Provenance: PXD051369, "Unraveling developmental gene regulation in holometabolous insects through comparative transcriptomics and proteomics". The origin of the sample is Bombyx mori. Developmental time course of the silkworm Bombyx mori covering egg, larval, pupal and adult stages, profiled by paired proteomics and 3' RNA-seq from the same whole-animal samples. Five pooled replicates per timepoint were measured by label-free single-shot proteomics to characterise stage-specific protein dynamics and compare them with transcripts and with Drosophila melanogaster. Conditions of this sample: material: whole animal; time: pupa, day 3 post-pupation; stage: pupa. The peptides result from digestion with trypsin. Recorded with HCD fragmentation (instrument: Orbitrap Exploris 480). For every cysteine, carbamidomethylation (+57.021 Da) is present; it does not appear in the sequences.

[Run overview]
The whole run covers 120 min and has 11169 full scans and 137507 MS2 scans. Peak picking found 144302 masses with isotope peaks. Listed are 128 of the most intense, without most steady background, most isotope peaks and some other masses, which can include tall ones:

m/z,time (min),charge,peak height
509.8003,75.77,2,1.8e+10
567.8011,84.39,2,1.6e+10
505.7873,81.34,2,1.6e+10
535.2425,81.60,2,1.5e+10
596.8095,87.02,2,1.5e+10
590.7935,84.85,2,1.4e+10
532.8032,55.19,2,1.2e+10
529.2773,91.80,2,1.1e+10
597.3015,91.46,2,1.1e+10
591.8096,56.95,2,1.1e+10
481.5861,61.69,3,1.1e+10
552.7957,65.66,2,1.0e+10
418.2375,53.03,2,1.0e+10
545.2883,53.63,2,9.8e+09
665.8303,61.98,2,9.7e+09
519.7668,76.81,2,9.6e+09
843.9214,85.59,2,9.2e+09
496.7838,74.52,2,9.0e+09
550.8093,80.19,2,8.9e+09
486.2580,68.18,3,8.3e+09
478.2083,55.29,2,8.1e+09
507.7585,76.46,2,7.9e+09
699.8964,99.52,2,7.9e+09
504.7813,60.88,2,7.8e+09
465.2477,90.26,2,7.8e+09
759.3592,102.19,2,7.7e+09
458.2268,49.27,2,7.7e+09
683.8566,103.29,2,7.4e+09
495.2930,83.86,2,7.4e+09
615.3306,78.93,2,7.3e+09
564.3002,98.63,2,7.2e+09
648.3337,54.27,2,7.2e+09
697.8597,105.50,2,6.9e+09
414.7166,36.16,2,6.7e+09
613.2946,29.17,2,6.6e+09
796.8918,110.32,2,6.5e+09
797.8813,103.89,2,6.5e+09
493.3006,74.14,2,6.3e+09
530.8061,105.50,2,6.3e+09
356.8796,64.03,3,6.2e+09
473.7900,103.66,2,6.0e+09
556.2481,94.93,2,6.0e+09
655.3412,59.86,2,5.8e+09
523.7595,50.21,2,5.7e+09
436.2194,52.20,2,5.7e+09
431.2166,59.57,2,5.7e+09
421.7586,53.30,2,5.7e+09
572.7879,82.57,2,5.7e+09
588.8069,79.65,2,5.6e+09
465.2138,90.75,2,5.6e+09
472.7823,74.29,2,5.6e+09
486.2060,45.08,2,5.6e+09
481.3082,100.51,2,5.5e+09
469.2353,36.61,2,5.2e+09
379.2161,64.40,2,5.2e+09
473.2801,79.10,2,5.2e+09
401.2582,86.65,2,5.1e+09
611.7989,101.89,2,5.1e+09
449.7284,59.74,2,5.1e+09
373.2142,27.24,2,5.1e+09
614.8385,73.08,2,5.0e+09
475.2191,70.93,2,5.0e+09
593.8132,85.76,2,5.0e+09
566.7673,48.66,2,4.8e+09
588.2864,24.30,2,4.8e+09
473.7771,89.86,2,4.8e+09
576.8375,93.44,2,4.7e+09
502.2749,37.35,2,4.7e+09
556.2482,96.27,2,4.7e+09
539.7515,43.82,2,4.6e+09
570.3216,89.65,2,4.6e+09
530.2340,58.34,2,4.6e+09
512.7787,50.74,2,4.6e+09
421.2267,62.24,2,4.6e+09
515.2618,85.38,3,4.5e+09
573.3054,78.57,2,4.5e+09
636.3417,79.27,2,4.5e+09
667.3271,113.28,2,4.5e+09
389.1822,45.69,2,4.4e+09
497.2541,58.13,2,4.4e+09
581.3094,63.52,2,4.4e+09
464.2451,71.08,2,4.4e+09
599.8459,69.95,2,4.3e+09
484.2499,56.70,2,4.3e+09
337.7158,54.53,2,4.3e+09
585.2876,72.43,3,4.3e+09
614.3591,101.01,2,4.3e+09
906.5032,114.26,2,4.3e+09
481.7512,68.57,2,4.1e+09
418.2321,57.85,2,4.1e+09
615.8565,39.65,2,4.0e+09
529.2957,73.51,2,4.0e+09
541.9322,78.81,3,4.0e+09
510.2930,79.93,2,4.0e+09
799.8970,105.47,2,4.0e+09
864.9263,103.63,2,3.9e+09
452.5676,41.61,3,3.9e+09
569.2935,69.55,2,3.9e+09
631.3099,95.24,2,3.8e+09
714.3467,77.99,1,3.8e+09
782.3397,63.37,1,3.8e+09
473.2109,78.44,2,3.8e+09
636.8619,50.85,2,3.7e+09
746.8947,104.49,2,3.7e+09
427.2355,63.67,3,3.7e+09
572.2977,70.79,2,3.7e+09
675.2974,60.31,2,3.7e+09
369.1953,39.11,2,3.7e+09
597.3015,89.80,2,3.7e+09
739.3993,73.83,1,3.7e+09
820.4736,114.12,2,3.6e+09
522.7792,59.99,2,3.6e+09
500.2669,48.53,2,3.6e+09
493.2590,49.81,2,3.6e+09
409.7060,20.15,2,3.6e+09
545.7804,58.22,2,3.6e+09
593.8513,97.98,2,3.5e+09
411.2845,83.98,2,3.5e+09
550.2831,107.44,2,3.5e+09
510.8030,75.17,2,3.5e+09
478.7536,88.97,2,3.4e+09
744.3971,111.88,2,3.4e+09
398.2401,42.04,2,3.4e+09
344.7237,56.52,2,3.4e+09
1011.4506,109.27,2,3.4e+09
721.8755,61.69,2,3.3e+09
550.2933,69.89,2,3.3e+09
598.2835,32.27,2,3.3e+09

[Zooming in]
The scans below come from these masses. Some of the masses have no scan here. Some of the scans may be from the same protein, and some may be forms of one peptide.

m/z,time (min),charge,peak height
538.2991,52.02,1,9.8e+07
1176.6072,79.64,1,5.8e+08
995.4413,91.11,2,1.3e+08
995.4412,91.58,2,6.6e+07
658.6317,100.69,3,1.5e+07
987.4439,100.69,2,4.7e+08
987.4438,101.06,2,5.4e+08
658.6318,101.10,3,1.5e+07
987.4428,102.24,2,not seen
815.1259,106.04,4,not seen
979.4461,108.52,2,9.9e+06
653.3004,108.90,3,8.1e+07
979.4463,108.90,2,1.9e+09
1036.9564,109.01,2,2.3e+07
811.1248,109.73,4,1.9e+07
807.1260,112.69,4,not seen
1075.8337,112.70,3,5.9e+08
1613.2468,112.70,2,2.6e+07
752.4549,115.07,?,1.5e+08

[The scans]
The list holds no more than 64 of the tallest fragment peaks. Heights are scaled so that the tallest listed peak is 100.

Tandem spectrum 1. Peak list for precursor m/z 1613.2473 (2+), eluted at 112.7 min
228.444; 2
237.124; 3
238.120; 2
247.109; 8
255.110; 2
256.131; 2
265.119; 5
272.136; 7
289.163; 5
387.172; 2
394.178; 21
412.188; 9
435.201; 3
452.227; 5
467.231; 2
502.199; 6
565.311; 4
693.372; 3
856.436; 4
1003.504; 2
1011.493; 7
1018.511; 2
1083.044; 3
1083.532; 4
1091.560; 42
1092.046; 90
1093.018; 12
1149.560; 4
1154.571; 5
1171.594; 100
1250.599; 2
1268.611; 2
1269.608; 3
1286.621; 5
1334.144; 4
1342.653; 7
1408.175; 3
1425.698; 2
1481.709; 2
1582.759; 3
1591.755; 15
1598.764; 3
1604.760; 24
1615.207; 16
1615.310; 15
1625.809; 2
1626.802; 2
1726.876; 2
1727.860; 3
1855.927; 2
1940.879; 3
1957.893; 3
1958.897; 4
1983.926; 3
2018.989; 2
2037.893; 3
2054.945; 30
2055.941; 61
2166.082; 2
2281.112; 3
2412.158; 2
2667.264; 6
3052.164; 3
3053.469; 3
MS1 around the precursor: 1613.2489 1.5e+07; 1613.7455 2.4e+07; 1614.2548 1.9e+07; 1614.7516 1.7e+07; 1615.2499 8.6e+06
Ions assigned: 237.124 (a2), 238.120 (internal PSA-H2O), 247.109 (b2-H2O), 256.131 (internal PSA), 265.119 (b2), 272.136 (y2-NH3), 289.163 (y2), 387.172 (internal MPSA), 394.178 (b3-H2O), 412.188 (b3), 435.201 (y3-NH3), 452.227 (y3), 502.199 (internal PSAMD), 565.311 (y4), 693.372 (y5), 856.436 (y6), 1003.504 (y7), 1154.571 (y9-NH3), 1171.594 (y9), 1268.611 (y10-H2O), 1269.608 (y10-H2O M+1), 1286.621 (y10), 1425.698 (y11-NH3), 1625.809 (y13-NH3), 1626.802 (y13-NH3 M+1), 1726.876 (y14-NH3), 2037.893 (b17-NH3)
Proposed peptides:
* YTFMPSAMDFYQTSLRDPAFYQLYNR (confidence 90%)

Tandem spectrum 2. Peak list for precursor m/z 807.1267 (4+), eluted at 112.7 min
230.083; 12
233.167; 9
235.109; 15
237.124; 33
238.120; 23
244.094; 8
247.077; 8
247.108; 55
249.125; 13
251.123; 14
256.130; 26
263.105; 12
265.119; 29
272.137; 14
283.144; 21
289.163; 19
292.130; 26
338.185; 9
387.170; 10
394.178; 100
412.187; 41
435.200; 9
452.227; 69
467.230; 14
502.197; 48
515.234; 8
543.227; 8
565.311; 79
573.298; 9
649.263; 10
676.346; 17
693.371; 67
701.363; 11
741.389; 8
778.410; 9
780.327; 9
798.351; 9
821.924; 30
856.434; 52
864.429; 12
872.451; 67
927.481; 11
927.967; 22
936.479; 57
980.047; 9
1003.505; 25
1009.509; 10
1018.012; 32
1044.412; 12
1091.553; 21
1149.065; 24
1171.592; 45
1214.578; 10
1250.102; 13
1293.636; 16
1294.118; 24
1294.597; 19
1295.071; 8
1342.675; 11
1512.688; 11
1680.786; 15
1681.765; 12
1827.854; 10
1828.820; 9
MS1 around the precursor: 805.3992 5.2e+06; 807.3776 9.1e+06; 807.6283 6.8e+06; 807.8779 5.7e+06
The same neutral mass as scan 1, in a different charge state and at about the same time. Shared peaks include scan 1's b3, y2, y3, y4, y5, y6, y7 and y9.
Ions assigned: 235.109 (internal DF-CO), 237.124 (a2), 238.120 (internal PSA-H2O), 247.077 (internal MD), 247.108 (b2-H2O), 249.125 (internal TF), 256.130 (internal PSA), 263.105 (internal DF), 265.119 (b2), 272.137 (y2-NH3), 289.163 (y2), 292.130 (internal YQ), 387.170 (internal MPSA), 394.178 (b3-H2O), 412.187 (b3), 435.200 (y3-NH3), 452.227 (y3), 502.197 (internal PSAMD), 515.234 (a4), 543.227 (b4), 565.311 (y4), 676.346 (y5-NH3), 693.371 (y5), 778.410 (y12++), 798.351 (b7), 821.924 (y13++), 856.434 (y6), 872.451 (y14++), 927.481 (y15-H2O++), 927.967 (y15-NH3++), 936.479 (y15++), 1003.505 (y7), 1018.012 (y16++), 1044.412 (b9), 1091.553 (y17++), 1149.065 (y18++), 1171.592 (y9), 1214.578 (y19++), 1250.102 (y20++)
Proposed peptides:
* YTFMPSAMDFYQTSLRDPAFYQLYNR (confidence 99%)

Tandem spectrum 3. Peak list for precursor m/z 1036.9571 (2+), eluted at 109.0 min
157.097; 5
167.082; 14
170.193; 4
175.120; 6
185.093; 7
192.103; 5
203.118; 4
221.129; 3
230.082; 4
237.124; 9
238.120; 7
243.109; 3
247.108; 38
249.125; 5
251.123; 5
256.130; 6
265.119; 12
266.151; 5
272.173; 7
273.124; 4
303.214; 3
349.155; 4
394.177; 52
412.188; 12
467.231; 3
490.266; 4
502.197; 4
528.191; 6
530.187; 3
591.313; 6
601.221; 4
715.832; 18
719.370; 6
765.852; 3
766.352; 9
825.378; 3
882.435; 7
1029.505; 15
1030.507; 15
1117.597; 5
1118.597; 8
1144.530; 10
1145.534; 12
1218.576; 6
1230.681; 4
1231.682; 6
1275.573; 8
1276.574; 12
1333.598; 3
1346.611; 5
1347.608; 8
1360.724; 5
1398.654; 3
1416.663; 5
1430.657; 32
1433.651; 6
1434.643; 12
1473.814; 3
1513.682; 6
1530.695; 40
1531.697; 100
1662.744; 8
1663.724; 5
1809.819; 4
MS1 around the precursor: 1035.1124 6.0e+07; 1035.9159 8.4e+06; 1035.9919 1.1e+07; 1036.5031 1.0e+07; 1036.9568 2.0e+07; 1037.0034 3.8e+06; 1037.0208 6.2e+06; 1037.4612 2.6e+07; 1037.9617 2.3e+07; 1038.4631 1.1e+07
Ions assigned: 237.124 (a2), 238.120 (internal PSA-H2O), 247.108 (b2-H2O), 256.130 (internal PSA), 265.119 (b2), 273.124 (y2-NH3), 394.177 (b3-H2O), 412.188 (b3), 490.266 (y4), 502.197 (internal PSAMD), 591.313 (y5), 719.370 (y6), 765.852 (y13++), 882.435 (y7), 1029.505 (y8), 1030.507 (y8 M+1), 1144.530 (y9), 1145.534 (y9 M+1), 1275.573 (y10), 1276.574 (y10 M+1), 1346.611 (y11), 1433.651 (y12), 1513.682 (y13-NH3), 1530.695 (y13)
Proposed peptides:
* YTFMPSAMDFYQTSLRD (confidence 99%)

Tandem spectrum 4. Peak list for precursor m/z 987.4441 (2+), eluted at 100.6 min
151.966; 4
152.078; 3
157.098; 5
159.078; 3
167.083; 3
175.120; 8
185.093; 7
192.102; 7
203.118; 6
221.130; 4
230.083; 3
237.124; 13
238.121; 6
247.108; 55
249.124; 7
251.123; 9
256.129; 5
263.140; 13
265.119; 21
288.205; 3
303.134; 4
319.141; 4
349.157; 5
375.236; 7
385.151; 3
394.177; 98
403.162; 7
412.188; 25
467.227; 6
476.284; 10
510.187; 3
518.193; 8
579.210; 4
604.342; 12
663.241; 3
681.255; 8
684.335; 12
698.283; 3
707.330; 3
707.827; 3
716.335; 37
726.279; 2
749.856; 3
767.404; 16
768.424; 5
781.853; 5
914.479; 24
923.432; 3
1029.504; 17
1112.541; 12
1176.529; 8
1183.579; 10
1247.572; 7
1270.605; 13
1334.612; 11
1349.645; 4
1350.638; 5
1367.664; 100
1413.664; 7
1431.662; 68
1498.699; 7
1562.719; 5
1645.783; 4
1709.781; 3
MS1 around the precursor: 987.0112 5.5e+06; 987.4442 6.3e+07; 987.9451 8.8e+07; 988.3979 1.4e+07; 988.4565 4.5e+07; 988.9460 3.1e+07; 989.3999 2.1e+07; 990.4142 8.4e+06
Relative to scan 3, the neutral mass is about 99.03 Da lighter. The peaks in common include that scan's b2 and b3. Shifted by that mass, divided by the ion's charge: that scan's y10 to 1176.529 (y9 here), y11 to 1247.572 (y10 here), y12 to 1334.612 (y11 here), y13 to 1431.662 (y12 here), y13++ to 716.335 (y12++ here).
Ions assigned: 157.098 (internal PS-CO), 159.078 (internal SA), 167.083 (internal PS-H2O), 175.120 (y1), 185.093 (internal PS), 221.130 (internal TF-CO), 237.124 (a2), 238.121 (internal PSA-H2O), 247.108 (b2-H2O), 249.124 (internal TF), 256.129 (internal PSA), 265.119 (b2), 288.205 (y2), 375.236 (y3), 394.177 (b3-H2O), 412.188 (b3), 476.284 (y4), 518.193 (internal PSAM[Oxidation]D), 604.342 (y5), 684.335 (y12-CH4SO++), 707.330 (y12-H2O++), 707.827 (y12-NH3++), 716.335 (y12++), 749.856 (y13-CH4SO++), 767.404 (y6), 781.853 (y13++), 914.479 (y7), 1029.504 (y8), 1112.541 (y9-CH4SO), 1176.529 (y9), 1183.579 (y10-CH4SO), 1247.572 (y10), 1270.605 (y11-CH4SO), 1334.612 (y11), 1367.664 (y12-CH4SO), 1413.664 (y12-H2O), 1431.662 (y12), 1498.699 (y13-CH4SO), 1562.719 (y13), 1645.783 (y14-CH4SO), 1709.781 (y14)
Proposed peptides:
* YTFMPSAM[Oxidation]DFYQTSLR (confidence 99%)

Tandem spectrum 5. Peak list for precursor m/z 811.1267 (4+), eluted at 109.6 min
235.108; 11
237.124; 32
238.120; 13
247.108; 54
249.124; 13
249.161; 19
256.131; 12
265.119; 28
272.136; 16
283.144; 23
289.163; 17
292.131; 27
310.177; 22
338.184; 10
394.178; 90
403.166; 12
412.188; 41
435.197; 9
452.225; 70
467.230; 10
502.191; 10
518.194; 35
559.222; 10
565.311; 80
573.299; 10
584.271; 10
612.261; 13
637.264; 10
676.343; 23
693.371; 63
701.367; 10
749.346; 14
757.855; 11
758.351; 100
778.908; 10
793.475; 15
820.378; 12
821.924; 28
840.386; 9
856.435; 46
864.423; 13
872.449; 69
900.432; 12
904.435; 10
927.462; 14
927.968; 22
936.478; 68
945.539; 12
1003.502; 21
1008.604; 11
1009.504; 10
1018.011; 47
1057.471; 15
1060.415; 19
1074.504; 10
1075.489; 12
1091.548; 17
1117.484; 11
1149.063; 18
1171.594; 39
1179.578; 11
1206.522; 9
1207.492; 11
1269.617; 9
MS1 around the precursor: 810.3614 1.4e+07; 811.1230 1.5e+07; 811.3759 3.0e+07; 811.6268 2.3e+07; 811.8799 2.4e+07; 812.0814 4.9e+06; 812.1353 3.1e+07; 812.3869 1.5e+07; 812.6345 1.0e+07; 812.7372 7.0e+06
Against scan 1, this peptide measures about 16.00 Da heavier. Shared peaks include scan 1's b3, y2, y3, y4, y5, y6, y7 and y9.
Ions assigned: 237.124 (a2), 238.120 (internal PSA-H2O), 247.108 (b2-H2O), 249.124 (internal TF), 256.131 (internal PSA), 265.119 (b2), 272.136 (y2-NH3), 289.163 (y2), 292.131 (internal YQ), 394.178 (b3-H2O), 403.166 (internal M[Oxidation]PSA), 412.188 (b3), 435.197 (y3-NH3), 452.225 (y3), 559.222 (b4), 565.311 (y4), 676.343 (y5-NH3), 693.371 (y5), 821.924 (y13++), 856.435 (y6), 872.449 (y14++), 927.968 (y15-NH3++), 936.478 (y15++), 1003.502 (y7), 1009.504 (y16-NH3++), 1018.011 (y16++), 1060.415 (b9), 1091.548 (y17++), 1149.063 (y18++), 1171.594 (y9), 1207.492 (b10)
Proposed peptides:
* YTFM[Oxidation]PSAMDFYQTSLRDPAFYQLYNR (confidence 50%)
* YTFMPSAM[Oxidation]DFYQTSLRDPAFYQLYNR (confidence 50%)

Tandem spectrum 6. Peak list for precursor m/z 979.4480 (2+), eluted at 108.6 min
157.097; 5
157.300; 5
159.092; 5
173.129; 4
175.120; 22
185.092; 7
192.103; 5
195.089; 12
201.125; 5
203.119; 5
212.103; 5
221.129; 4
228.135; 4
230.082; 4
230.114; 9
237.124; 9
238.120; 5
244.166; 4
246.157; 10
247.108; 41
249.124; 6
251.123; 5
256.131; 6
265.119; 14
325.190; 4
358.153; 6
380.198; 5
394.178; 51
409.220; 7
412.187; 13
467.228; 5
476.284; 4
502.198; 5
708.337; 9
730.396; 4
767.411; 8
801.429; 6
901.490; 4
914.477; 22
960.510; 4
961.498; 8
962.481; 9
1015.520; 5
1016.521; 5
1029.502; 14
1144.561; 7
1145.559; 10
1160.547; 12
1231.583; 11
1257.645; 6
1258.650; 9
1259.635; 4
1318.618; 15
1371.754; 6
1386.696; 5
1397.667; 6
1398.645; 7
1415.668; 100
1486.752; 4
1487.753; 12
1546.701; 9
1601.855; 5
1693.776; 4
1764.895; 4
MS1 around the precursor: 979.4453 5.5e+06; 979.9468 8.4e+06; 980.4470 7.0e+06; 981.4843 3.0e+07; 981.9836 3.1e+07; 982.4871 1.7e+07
Against scan 4, the neutral mass is about 15.99 Da lighter. Shared peaks include that scan's b2, b3, y1, y4, y6, y7 and y8. Shifted by that mass, divided by the ion's charge: that scan's y9 to 1160.547, y10 to 1231.583, y11 to 1318.618, y12 to 1415.668, y12++ to 708.337.
Ions assigned: 157.097 (internal PS-CO), 173.129 (internal SL-CO), 175.120 (y1), 185.092 (internal PS), 201.125 (internal SL), 212.103 (internal QT-H2O), 221.129 (internal TF-CO), 230.114 (internal QT), 237.124 (a2), 238.120 (internal PSA-H2O), 247.108 (b2-H2O), 249.124 (internal TF), 256.131 (internal PSA), 265.119 (b2), 394.178 (b3-H2O), 412.187 (b3), 476.284 (y4), 502.198 (internal PSAMD), 708.337 (y12++), 767.411 (y6), 914.477 (y7), 1029.502 (y8), 1160.547 (y9), 1231.583 (y10), 1318.618 (y11), 1397.667 (y12-H2O), 1398.645 (y12-NH3), 1415.668 (y12), 1546.701 (y13), 1693.776 (y14)
Proposed peptides:
* YTFMPSAMDFYQTSLR (confidence 99%)

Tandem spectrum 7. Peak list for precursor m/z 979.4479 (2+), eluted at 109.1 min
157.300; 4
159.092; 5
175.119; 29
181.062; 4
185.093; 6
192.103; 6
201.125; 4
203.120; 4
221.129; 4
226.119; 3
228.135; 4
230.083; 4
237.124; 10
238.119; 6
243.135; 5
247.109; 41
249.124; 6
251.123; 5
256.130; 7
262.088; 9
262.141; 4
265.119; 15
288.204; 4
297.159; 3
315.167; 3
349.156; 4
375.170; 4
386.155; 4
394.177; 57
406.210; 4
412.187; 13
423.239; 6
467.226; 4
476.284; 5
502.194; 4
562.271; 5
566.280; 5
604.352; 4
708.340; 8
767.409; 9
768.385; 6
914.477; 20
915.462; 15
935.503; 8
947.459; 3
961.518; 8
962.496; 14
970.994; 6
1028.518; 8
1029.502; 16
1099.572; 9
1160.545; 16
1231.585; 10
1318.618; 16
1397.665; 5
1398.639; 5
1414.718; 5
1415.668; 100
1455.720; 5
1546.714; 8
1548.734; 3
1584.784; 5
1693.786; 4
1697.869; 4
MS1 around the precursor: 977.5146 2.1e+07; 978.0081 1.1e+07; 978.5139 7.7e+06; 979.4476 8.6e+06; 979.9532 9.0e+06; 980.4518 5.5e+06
Same precursor as scan 6. The peaks in common include that scan's y8, y9, y10, y11, y12, y12++, y13 and y14.
Ions assigned: 175.119 (y1), 185.093 (internal PS), 201.125 (internal SL), 221.129 (internal TF-CO), 237.124 (a2), 238.119 (internal PSA-H2O), 247.109 (b2-H2O), 249.124 (internal TF), 256.130 (internal PSA), 265.119 (b2), 288.204 (y2), 394.177 (b3-H2O), 412.187 (b3), 476.284 (y4), 708.340 (y12++), 767.409 (y6), 914.477 (y7), 1029.502 (y8), 1160.545 (y9), 1231.585 (y10), 1318.618 (y11), 1397.665 (y12-H2O), 1398.639 (y12-NH3), 1415.668 (y12), 1546.714 (y13), 1693.786 (y14)
Proposed peptides:
* YTFMPSAMDFYQTSLR (confidence 99%)

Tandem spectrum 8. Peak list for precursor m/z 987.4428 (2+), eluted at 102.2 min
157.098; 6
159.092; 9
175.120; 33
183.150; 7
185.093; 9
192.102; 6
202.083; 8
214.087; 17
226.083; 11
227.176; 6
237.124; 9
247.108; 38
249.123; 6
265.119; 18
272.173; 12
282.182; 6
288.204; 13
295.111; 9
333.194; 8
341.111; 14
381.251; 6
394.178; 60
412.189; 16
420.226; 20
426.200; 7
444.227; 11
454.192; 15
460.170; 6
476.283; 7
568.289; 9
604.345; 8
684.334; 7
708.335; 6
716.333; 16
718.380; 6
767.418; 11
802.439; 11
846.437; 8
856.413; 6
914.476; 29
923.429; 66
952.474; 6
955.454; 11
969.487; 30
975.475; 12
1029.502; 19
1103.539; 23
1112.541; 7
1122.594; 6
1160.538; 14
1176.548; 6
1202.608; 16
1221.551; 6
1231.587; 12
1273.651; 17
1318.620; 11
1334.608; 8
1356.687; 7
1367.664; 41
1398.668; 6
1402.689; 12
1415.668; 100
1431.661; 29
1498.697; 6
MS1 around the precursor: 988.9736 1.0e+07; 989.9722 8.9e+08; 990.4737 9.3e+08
Same precursor as scan 4, but 2 min later. A modification may sit on another residue here, which would move the fragments between the two sites. The peaks in common include that scan's b3, y1, y2, y4, y5, y6, y7 and y8.
Ions assigned: 157.098 (internal PS-CO), 175.120 (y1), 185.093 (internal PS), 237.124 (a2), 247.108 (b2-H2O), 249.123 (internal TF), 265.119 (b2), 288.204 (y2), 295.111 (internal FM[Oxidation]), 394.178 (b3-H2O), 412.189 (b3), 476.283 (y4), 604.345 (y5), 708.335 (y12++), 767.418 (y6), 914.476 (y7), 1029.502 (y8), 1160.538 (y9), 1231.587 (y10), 1318.620 (y11), 1415.668 (y12), 1498.697 (y13-CH4SO)
Proposed peptides:
* YTFM[Oxidation]PSAMDFYQTSLR (confidence 90%)
* YTFMPSAM[Oxidation]DFYQTSLR (confidence 5%)

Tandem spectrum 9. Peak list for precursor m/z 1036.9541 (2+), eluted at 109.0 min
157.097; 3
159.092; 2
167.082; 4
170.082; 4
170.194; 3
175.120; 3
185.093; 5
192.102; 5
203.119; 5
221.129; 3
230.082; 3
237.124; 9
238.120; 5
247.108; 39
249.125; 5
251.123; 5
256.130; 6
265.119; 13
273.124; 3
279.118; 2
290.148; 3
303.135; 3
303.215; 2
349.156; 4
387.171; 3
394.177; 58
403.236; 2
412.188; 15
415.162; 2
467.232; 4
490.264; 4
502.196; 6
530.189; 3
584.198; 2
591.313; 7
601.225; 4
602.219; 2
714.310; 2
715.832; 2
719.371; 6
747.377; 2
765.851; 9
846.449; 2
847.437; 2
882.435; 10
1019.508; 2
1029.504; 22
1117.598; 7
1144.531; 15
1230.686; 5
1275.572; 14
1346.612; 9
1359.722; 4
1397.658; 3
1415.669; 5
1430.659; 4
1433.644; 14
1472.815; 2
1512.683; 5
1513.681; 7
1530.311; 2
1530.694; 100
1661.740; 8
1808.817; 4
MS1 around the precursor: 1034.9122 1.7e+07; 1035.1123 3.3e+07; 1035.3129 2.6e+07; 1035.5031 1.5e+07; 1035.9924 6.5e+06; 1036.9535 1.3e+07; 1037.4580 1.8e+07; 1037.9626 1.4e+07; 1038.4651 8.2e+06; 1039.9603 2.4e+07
The same precursor as scan 3 and at about the same time. The peaks in common include scan 3's y7, y8, y9, y10, y11, y12, y13 and y13++.
Ions assigned: 157.097 (internal PS-CO), 167.082 (internal PS-H2O), 185.093 (internal PS), 221.129 (internal TF-CO), 237.124 (a2), 238.120 (internal PSA-H2O), 247.108 (b2-H2O), 249.125 (internal TF), 251.123 (internal FM-CO), 256.130 (internal PSA), 265.119 (b2), 273.124 (y2-NH3), 279.118 (internal FM), 290.148 (y2), 387.171 (internal MPSA), 394.177 (b3-H2O), 403.236 (y3), 412.188 (b3), 490.264 (y4), 502.196 (internal PSAMD), 591.313 (y5), 719.371 (y6), 765.851 (y13++), 882.435 (y7), 1029.504 (y8), 1144.531 (y9), 1275.572 (y10), 1346.612 (y11), 1433.644 (y12), 1512.683 (y13-H2O), 1513.681 (y13-NH3), 1530.694 (y13), 1661.740 (y14), 1808.817 (y15)
Proposed peptides:
* YTFMPSAMDFYQTSLRD (confidence 99%)

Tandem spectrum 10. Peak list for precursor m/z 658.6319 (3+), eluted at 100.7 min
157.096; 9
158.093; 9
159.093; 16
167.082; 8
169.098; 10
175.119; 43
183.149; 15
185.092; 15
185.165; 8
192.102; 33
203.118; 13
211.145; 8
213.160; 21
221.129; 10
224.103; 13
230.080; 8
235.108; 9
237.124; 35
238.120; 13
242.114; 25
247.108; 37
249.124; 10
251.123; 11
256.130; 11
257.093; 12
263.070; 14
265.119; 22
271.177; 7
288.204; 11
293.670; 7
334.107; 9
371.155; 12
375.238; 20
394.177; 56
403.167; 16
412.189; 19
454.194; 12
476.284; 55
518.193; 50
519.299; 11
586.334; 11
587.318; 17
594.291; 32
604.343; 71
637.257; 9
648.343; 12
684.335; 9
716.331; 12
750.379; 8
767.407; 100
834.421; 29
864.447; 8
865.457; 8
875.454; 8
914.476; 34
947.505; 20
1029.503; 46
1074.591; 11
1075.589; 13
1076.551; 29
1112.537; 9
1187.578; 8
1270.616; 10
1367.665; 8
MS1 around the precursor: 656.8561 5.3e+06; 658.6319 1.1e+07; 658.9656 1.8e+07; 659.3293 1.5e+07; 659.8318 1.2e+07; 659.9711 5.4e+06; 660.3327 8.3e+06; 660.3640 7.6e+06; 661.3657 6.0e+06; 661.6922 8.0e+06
The same neutral mass as scan 4, in a different charge state and at about the same time. Recurring here: scan 4's y2, y3, y4, y5, y6, y7, y8 and y12++.
Ions assigned: 157.096 (internal PS-CO), 158.093 (y1-NH3), 167.082 (internal PS-H2O), 175.119 (y1), 185.092 (internal PS), 221.129 (internal TF-CO), 237.124 (a2), 238.120 (internal PSA-H2O), 247.108 (b2-H2O), 249.124 (internal TF), 256.130 (internal PSA), 263.070 (internal M[Oxidation]D), 265.119 (b2), 271.177 (y2-NH3), 288.204 (y2), 293.670 (y5-H2O++), 334.107 (internal AM[Oxidation]D), 375.238 (y3), 394.177 (b3-H2O), 403.167 (internal PSAM[Oxidation]), 412.189 (b3), 476.284 (y4), 518.193 (internal PSAM[Oxidation]D), 586.334 (y5-H2O), 587.318 (y5-NH3), 604.343 (y5), 684.335 (y12-CH4SO++), 716.331 (y12++), 750.379 (y6-NH3), 767.407 (y6), 914.476 (y7), 1029.503 (y8), 1112.537 (y9-CH4SO), 1270.616 (y11-CH4SO), 1367.665 (y12-CH4SO)
Proposed peptides:
* YTFMPSAM[Oxidation]DFYQTSLR (confidence 95%)

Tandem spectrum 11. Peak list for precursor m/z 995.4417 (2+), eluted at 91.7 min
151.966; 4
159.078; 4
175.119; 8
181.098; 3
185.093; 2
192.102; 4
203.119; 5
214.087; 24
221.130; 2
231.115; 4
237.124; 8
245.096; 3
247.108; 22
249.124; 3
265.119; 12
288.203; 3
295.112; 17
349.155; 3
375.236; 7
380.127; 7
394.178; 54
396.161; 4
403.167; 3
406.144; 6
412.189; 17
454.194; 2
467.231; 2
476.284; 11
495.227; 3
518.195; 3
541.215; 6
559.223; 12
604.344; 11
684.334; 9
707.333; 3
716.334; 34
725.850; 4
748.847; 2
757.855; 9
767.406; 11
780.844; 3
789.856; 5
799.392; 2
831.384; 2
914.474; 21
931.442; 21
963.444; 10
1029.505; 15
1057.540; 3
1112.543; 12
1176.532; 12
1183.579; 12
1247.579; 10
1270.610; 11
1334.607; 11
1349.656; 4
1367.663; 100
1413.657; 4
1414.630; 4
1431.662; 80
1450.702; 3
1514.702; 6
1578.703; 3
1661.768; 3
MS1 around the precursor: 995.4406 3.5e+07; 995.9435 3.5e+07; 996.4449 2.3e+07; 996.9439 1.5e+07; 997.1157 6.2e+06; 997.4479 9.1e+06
Compared with scan 10, this peptide measures about 15.99 Da heavier. Recurring here: that scan's y2, y3, y4, y5, y6, y7, y8 and y12++.
Ions assigned: 159.078 (internal SA), 175.119 (y1), 185.093 (internal PS), 221.130 (internal TF-CO), 231.115 (internal TF-H2O), 237.124 (a2), 245.096 (internal M[Oxidation]P), 247.108 (b2-H2O), 249.124 (internal TF), 265.119 (b2), 288.203 (y2), 295.112 (internal FM[Oxidation]), 375.236 (y3), 394.178 (b3-H2O), 396.161 (internal TFM[Oxidation]), 403.167 (internal M[Oxidation]PSA), 412.189 (b3), 476.284 (y4), 495.227 (b4-CH4SO), 518.195 (internal PSAM[Oxidation]D), 541.215 (b4-H2O), 559.223 (b4), 604.344 (y5), 684.334 (y12-CH4SO++), 707.333 (y12-H2O++), 716.334 (y12++), 757.855 (y13-CH4SO++), 767.406 (y6), 780.844 (y13-H2O++), 789.856 (y13++), 914.474 (y7), 963.444 (parent-CH4SO++), 1029.505 (y8), 1112.543 (y9-CH4SO), 1176.532 (y9), 1183.579 (y10-CH4SO), 1247.579 (y10), 1270.610 (y11-CH4SO), 1334.607 (y11), 1367.663 (y12-CH4SO), 1413.657 (y12-H2O), 1414.630 (y12-NH3), 1431.662 (y12), 1514.702 (y13-CH4SO), 1578.703 (y13), 1661.768 (y14-CH4SO)
Proposed peptides:
* YTFM[Oxidation]PSAM[Oxidation]DFYQTSLR (confidence 99%)

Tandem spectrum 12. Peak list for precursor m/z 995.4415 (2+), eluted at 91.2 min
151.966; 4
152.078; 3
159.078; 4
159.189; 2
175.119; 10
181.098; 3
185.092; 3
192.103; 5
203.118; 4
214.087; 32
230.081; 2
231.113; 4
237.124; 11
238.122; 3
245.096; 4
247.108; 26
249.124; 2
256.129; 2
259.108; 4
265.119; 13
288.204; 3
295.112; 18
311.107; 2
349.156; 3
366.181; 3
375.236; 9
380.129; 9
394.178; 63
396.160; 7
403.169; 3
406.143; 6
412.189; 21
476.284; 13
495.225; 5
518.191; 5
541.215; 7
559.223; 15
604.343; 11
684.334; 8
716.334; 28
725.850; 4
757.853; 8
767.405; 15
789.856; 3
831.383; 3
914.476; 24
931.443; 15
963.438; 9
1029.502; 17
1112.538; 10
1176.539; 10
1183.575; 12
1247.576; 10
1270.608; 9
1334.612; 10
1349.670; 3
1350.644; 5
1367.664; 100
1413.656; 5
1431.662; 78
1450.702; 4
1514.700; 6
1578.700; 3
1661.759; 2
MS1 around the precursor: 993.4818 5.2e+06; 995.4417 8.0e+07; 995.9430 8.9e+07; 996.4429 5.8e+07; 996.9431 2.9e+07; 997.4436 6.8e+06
The same precursor as scan 11. Shared peaks include that scan's y8, y9, y10, y11, y12, y12++, y13 and y13++.
Ions assigned: 159.078 (internal SA), 175.119 (y1), 185.092 (internal PS), 231.113 (internal TF-H2O), 237.124 (a2), 245.096 (internal M[Oxidation]P), 247.108 (b2-H2O), 249.124 (internal TF), 256.129 (internal PSA), 265.119 (b2), 288.204 (y2), 295.112 (internal FM[Oxidation]), 375.236 (y3), 394.178 (b3-H2O), 396.160 (internal TFM[Oxidation]), 412.189 (b3), 476.284 (y4), 495.225 (b4-CH4SO), 518.191 (internal PSAM[Oxidation]D), 541.215 (b4-H2O), 559.223 (b4), 604.343 (y5), 684.334 (y12-CH4SO++), 716.334 (y12++), 757.853 (y13-CH4SO++), 767.405 (y6), 789.856 (y13++), 914.476 (y7), 963.438 (parent-CH4SO++), 1029.502 (y8), 1112.538 (y9-CH4SO), 1176.539 (y9), 1183.575 (y10-CH4SO), 1247.576 (y10), 1270.608 (y11-CH4SO), 1334.612 (y11), 1367.664 (y12-CH4SO), 1413.656 (y12-H2O), 1431.662 (y12), 1514.700 (y13-CH4SO), 1578.700 (y13), 1661.759 (y14-CH4SO)
Proposed peptides:
* YTFM[Oxidation]PSAM[Oxidation]DFYQTSLR (confidence 99%)

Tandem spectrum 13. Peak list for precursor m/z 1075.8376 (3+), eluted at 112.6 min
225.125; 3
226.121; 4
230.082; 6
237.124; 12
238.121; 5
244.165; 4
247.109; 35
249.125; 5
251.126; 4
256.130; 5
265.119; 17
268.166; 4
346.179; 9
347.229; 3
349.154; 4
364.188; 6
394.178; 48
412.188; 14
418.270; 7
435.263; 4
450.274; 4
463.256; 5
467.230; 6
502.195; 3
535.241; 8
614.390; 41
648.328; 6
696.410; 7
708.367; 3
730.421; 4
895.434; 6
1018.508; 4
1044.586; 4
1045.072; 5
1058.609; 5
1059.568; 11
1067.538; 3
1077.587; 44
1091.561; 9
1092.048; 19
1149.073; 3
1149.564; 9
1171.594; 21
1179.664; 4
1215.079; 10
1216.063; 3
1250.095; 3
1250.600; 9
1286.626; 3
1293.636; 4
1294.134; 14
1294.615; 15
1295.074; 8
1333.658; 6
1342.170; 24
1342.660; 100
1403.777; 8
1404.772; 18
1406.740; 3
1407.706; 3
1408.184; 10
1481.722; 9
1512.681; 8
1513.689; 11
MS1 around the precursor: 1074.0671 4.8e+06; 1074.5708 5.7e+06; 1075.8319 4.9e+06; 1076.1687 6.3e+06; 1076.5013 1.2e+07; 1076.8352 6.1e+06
Same neutral mass as scan 1, in a different charge state and at about the same time. Recurring here: that scan's b2, b3, y9 and y10.
Ions assigned: 237.124 (a2), 238.121 (internal PSA-H2O), 247.109 (b2-H2O), 256.130 (internal PSA), 265.119 (b2), 394.178 (b3-H2O), 412.188 (b3), 502.195 (internal PSAMD), 1171.594 (y9), 1250.095 (y20++), 1286.626 (y10)
Proposed peptides:
* YTFMPSAMDFYQTSLRDPAFYQLYNR (confidence 90%)

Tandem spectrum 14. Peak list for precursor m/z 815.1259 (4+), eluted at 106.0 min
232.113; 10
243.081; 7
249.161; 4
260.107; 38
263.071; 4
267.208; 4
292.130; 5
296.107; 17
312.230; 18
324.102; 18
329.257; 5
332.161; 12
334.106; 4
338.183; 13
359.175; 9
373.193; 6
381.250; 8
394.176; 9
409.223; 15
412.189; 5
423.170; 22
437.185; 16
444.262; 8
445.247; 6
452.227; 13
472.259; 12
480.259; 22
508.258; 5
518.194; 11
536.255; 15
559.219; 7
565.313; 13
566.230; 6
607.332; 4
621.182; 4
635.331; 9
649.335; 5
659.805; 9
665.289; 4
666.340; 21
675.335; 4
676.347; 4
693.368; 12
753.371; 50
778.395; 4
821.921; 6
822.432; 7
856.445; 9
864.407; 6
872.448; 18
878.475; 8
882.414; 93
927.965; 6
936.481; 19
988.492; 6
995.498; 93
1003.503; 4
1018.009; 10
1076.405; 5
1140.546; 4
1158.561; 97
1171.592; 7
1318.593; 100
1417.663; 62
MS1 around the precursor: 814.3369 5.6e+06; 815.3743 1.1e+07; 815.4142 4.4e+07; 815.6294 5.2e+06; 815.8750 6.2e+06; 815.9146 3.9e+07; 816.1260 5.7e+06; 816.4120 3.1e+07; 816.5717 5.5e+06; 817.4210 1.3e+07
Compared with scan 1, the neutral mass is about 31.99 Da heavier. Recurring here: that scan's b3, y3, y4, y5, y6, y7 and y9.
Ions assigned: 394.176 (b3-H2O), 412.189 (b3), 452.227 (y3), 559.219 (b4), 565.313 (y4), 676.347 (y5-NH3), 693.368 (y5), 778.395 (y12++), 821.921 (y13++), 856.445 (y6), 872.448 (y14++), 927.965 (y15-NH3++), 936.481 (y15++), 1003.503 (y7), 1018.009 (y16++), 1076.405 (b9), 1140.546 (y18-NH3++), 1171.592 (y9)
Proposed peptides:
* YTFM[Oxidation]PSAM[Oxidation]DFYQTSLRDPAFYQLYNR (confidence 90%)
Probably mixed in: LVVCYIESWAAYR, 2+, precursor 815.41. Ions: 312.230 (b3), 338.183 (y2), 409.223 (y3), 472.259 (b4), 480.259 (y4), 666.340 (y5), 753.371 (y6), 882.414 (y7), 995.498 (y8), 1158.561 (y9), 1318.593 (y10), 1417.663 (y11)

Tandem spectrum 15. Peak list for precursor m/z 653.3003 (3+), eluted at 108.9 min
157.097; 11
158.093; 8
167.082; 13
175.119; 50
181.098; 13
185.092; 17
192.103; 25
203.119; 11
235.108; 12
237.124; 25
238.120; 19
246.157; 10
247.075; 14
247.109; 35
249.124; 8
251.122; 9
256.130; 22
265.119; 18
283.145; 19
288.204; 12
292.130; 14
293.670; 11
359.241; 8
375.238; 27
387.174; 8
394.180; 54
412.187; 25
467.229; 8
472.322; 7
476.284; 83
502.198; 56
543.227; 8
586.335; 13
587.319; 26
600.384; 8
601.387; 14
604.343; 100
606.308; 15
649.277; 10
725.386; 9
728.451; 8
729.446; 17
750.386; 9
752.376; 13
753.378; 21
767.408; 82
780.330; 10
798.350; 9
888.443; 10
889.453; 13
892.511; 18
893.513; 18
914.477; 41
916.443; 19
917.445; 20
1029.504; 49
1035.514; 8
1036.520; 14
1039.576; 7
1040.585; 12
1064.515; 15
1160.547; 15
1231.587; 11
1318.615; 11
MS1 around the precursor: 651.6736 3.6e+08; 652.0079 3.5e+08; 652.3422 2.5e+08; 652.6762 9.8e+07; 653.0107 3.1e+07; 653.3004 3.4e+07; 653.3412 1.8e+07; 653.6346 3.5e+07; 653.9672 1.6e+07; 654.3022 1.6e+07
The same neutral mass as scan 7, at another charge and at about the same time. Shared peaks include that scan's y2, y4, y6, y7, y8, y9, y10 and y11.
Ions assigned: 157.097 (internal PS-CO), 158.093 (y1-NH3), 167.082 (internal PS-H2O), 175.119 (y1), 185.092 (internal PS), 237.124 (a2), 238.120 (internal PSA-H2O), 247.075 (internal MD), 247.109 (b2-H2O), 249.124 (internal TF), 256.130 (internal PSA), 265.119 (b2), 288.204 (y2), 292.130 (internal YQ), 293.670 (y5-H2O++), 375.238 (y3), 387.174 (internal MPSA), 394.180 (b3-H2O), 412.187 (b3), 476.284 (y4), 502.198 (internal PSAMD), 543.227 (b4), 586.335 (y5-H2O), 587.319 (y5-NH3), 604.343 (y5), 750.386 (y6-NH3), 767.408 (y6), 798.350 (b7), 914.477 (y7), 1029.504 (y8), 1160.547 (y9), 1231.587 (y10), 1318.615 (y11)
Proposed peptides:
* YTFMPSAMDFYQTSLR (confidence 99%)

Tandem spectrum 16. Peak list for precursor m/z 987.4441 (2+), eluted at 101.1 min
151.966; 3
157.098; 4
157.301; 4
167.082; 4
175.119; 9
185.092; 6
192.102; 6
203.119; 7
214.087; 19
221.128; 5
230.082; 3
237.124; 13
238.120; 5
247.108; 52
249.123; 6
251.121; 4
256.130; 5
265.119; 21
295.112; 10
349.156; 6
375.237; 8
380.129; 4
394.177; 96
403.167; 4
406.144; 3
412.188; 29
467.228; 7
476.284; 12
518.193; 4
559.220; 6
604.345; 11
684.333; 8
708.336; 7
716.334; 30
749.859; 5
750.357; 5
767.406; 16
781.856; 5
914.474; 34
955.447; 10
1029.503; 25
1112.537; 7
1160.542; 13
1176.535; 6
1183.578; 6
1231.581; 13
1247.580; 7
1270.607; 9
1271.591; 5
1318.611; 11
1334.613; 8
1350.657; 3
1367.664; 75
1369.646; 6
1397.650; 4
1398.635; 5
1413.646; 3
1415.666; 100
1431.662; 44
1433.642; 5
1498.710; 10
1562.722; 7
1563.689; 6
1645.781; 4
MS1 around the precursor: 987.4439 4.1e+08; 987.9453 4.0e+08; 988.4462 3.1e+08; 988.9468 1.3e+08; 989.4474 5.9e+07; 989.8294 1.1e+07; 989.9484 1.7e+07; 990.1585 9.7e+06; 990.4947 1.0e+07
The same precursor as scan 4. A modification may sit on another residue here, which would move the fragments between the two sites. The peaks in common include scan 4's y1, y3, y4, y5, y6, y7, y8 and y13++.
Ions assigned: 157.098 (internal PS-CO), 167.082 (internal PS-H2O), 175.119 (y1), 185.092 (internal PS), 221.128 (internal TF-CO), 237.124 (a2), 238.120 (internal PSA-H2O), 247.108 (b2-H2O), 249.123 (internal TF), 256.130 (internal PSA), 265.119 (b2), 295.112 (internal FM[Oxidation]), 375.237 (y3), 394.177 (b3-H2O), 403.167 (internal M[Oxidation]PSA), 412.188 (b3), 476.284 (y4), 559.220 (b4), 604.345 (y5), 708.336 (y12++), 749.859 (y13-CH4SO++), 750.357 (y13-CH4SO++ M+1), 767.406 (y6), 781.856 (y13++), 914.474 (y7), 955.447 (parent-CH4SO++), 1029.503 (y8), 1160.542 (y9), 1231.581 (y10), 1318.611 (y11), 1397.650 (y12-H2O), 1398.635 (y12-NH3), 1415.666 (y12), 1498.710 (y13-CH4SO), 1645.781 (y14-CH4SO)
Proposed peptides:
* YTFM[Oxidation]PSAMDFYQTSLR (confidence 99%)

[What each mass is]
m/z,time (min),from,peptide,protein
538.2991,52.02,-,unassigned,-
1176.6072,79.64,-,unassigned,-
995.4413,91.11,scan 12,YTFM[Oxidation]PSAM[Oxidation]DFYQTSLR,SP2
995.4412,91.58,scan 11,YTFM[Oxidation]PSAM[Oxidation]DFYQTSLR,SP2
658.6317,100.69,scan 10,YTFMPSAM[Oxidation]DFYQTSLR,SP2
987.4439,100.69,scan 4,YTFMPSAM[Oxidation]DFYQTSLR,SP2
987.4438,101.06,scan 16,YTFM[Oxidation]PSAMDFYQTSLR,SP2
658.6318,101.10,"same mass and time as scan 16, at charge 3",YTFM[Oxidation]PSAMDFYQTSLR,SP2
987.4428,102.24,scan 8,YTFM[Oxidation]PSAMDFYQTSLR (site uncertain),SP2
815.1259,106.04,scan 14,YTFM[Oxidation]PSAM[Oxidation]DFYQTSLRDPAFYQLYNR,SP2
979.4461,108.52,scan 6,YTFMPSAMDFYQTSLR,SP2
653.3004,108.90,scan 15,YTFMPSAMDFYQTSLR,SP2
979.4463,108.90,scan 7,YTFMPSAMDFYQTSLR,SP2
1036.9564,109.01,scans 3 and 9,YTFMPSAMDFYQTSLRD,SP2
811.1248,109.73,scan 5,YTFM[Oxidation]PSAMDFYQTSLRDPAFYQLYNR (site uncertain),SP2
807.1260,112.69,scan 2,YTFMPSAMDFYQTSLRDPAFYQLYNR,SP2
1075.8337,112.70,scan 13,YTFMPSAMDFYQTSLRDPAFYQLYNR,SP2
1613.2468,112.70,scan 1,YTFMPSAMDFYQTSLRDPAFYQLYNR,SP2
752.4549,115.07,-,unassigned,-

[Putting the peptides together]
- Scans 1, 2, 3, 4, 5, 6, 7, 8, 9, 10, 11, 12, 13, 14, 15 and 16: 3 peptides of Sex-specific storage-protein 2 (SP2, P20613). These scans cover residues 408-433 of its 704 residues.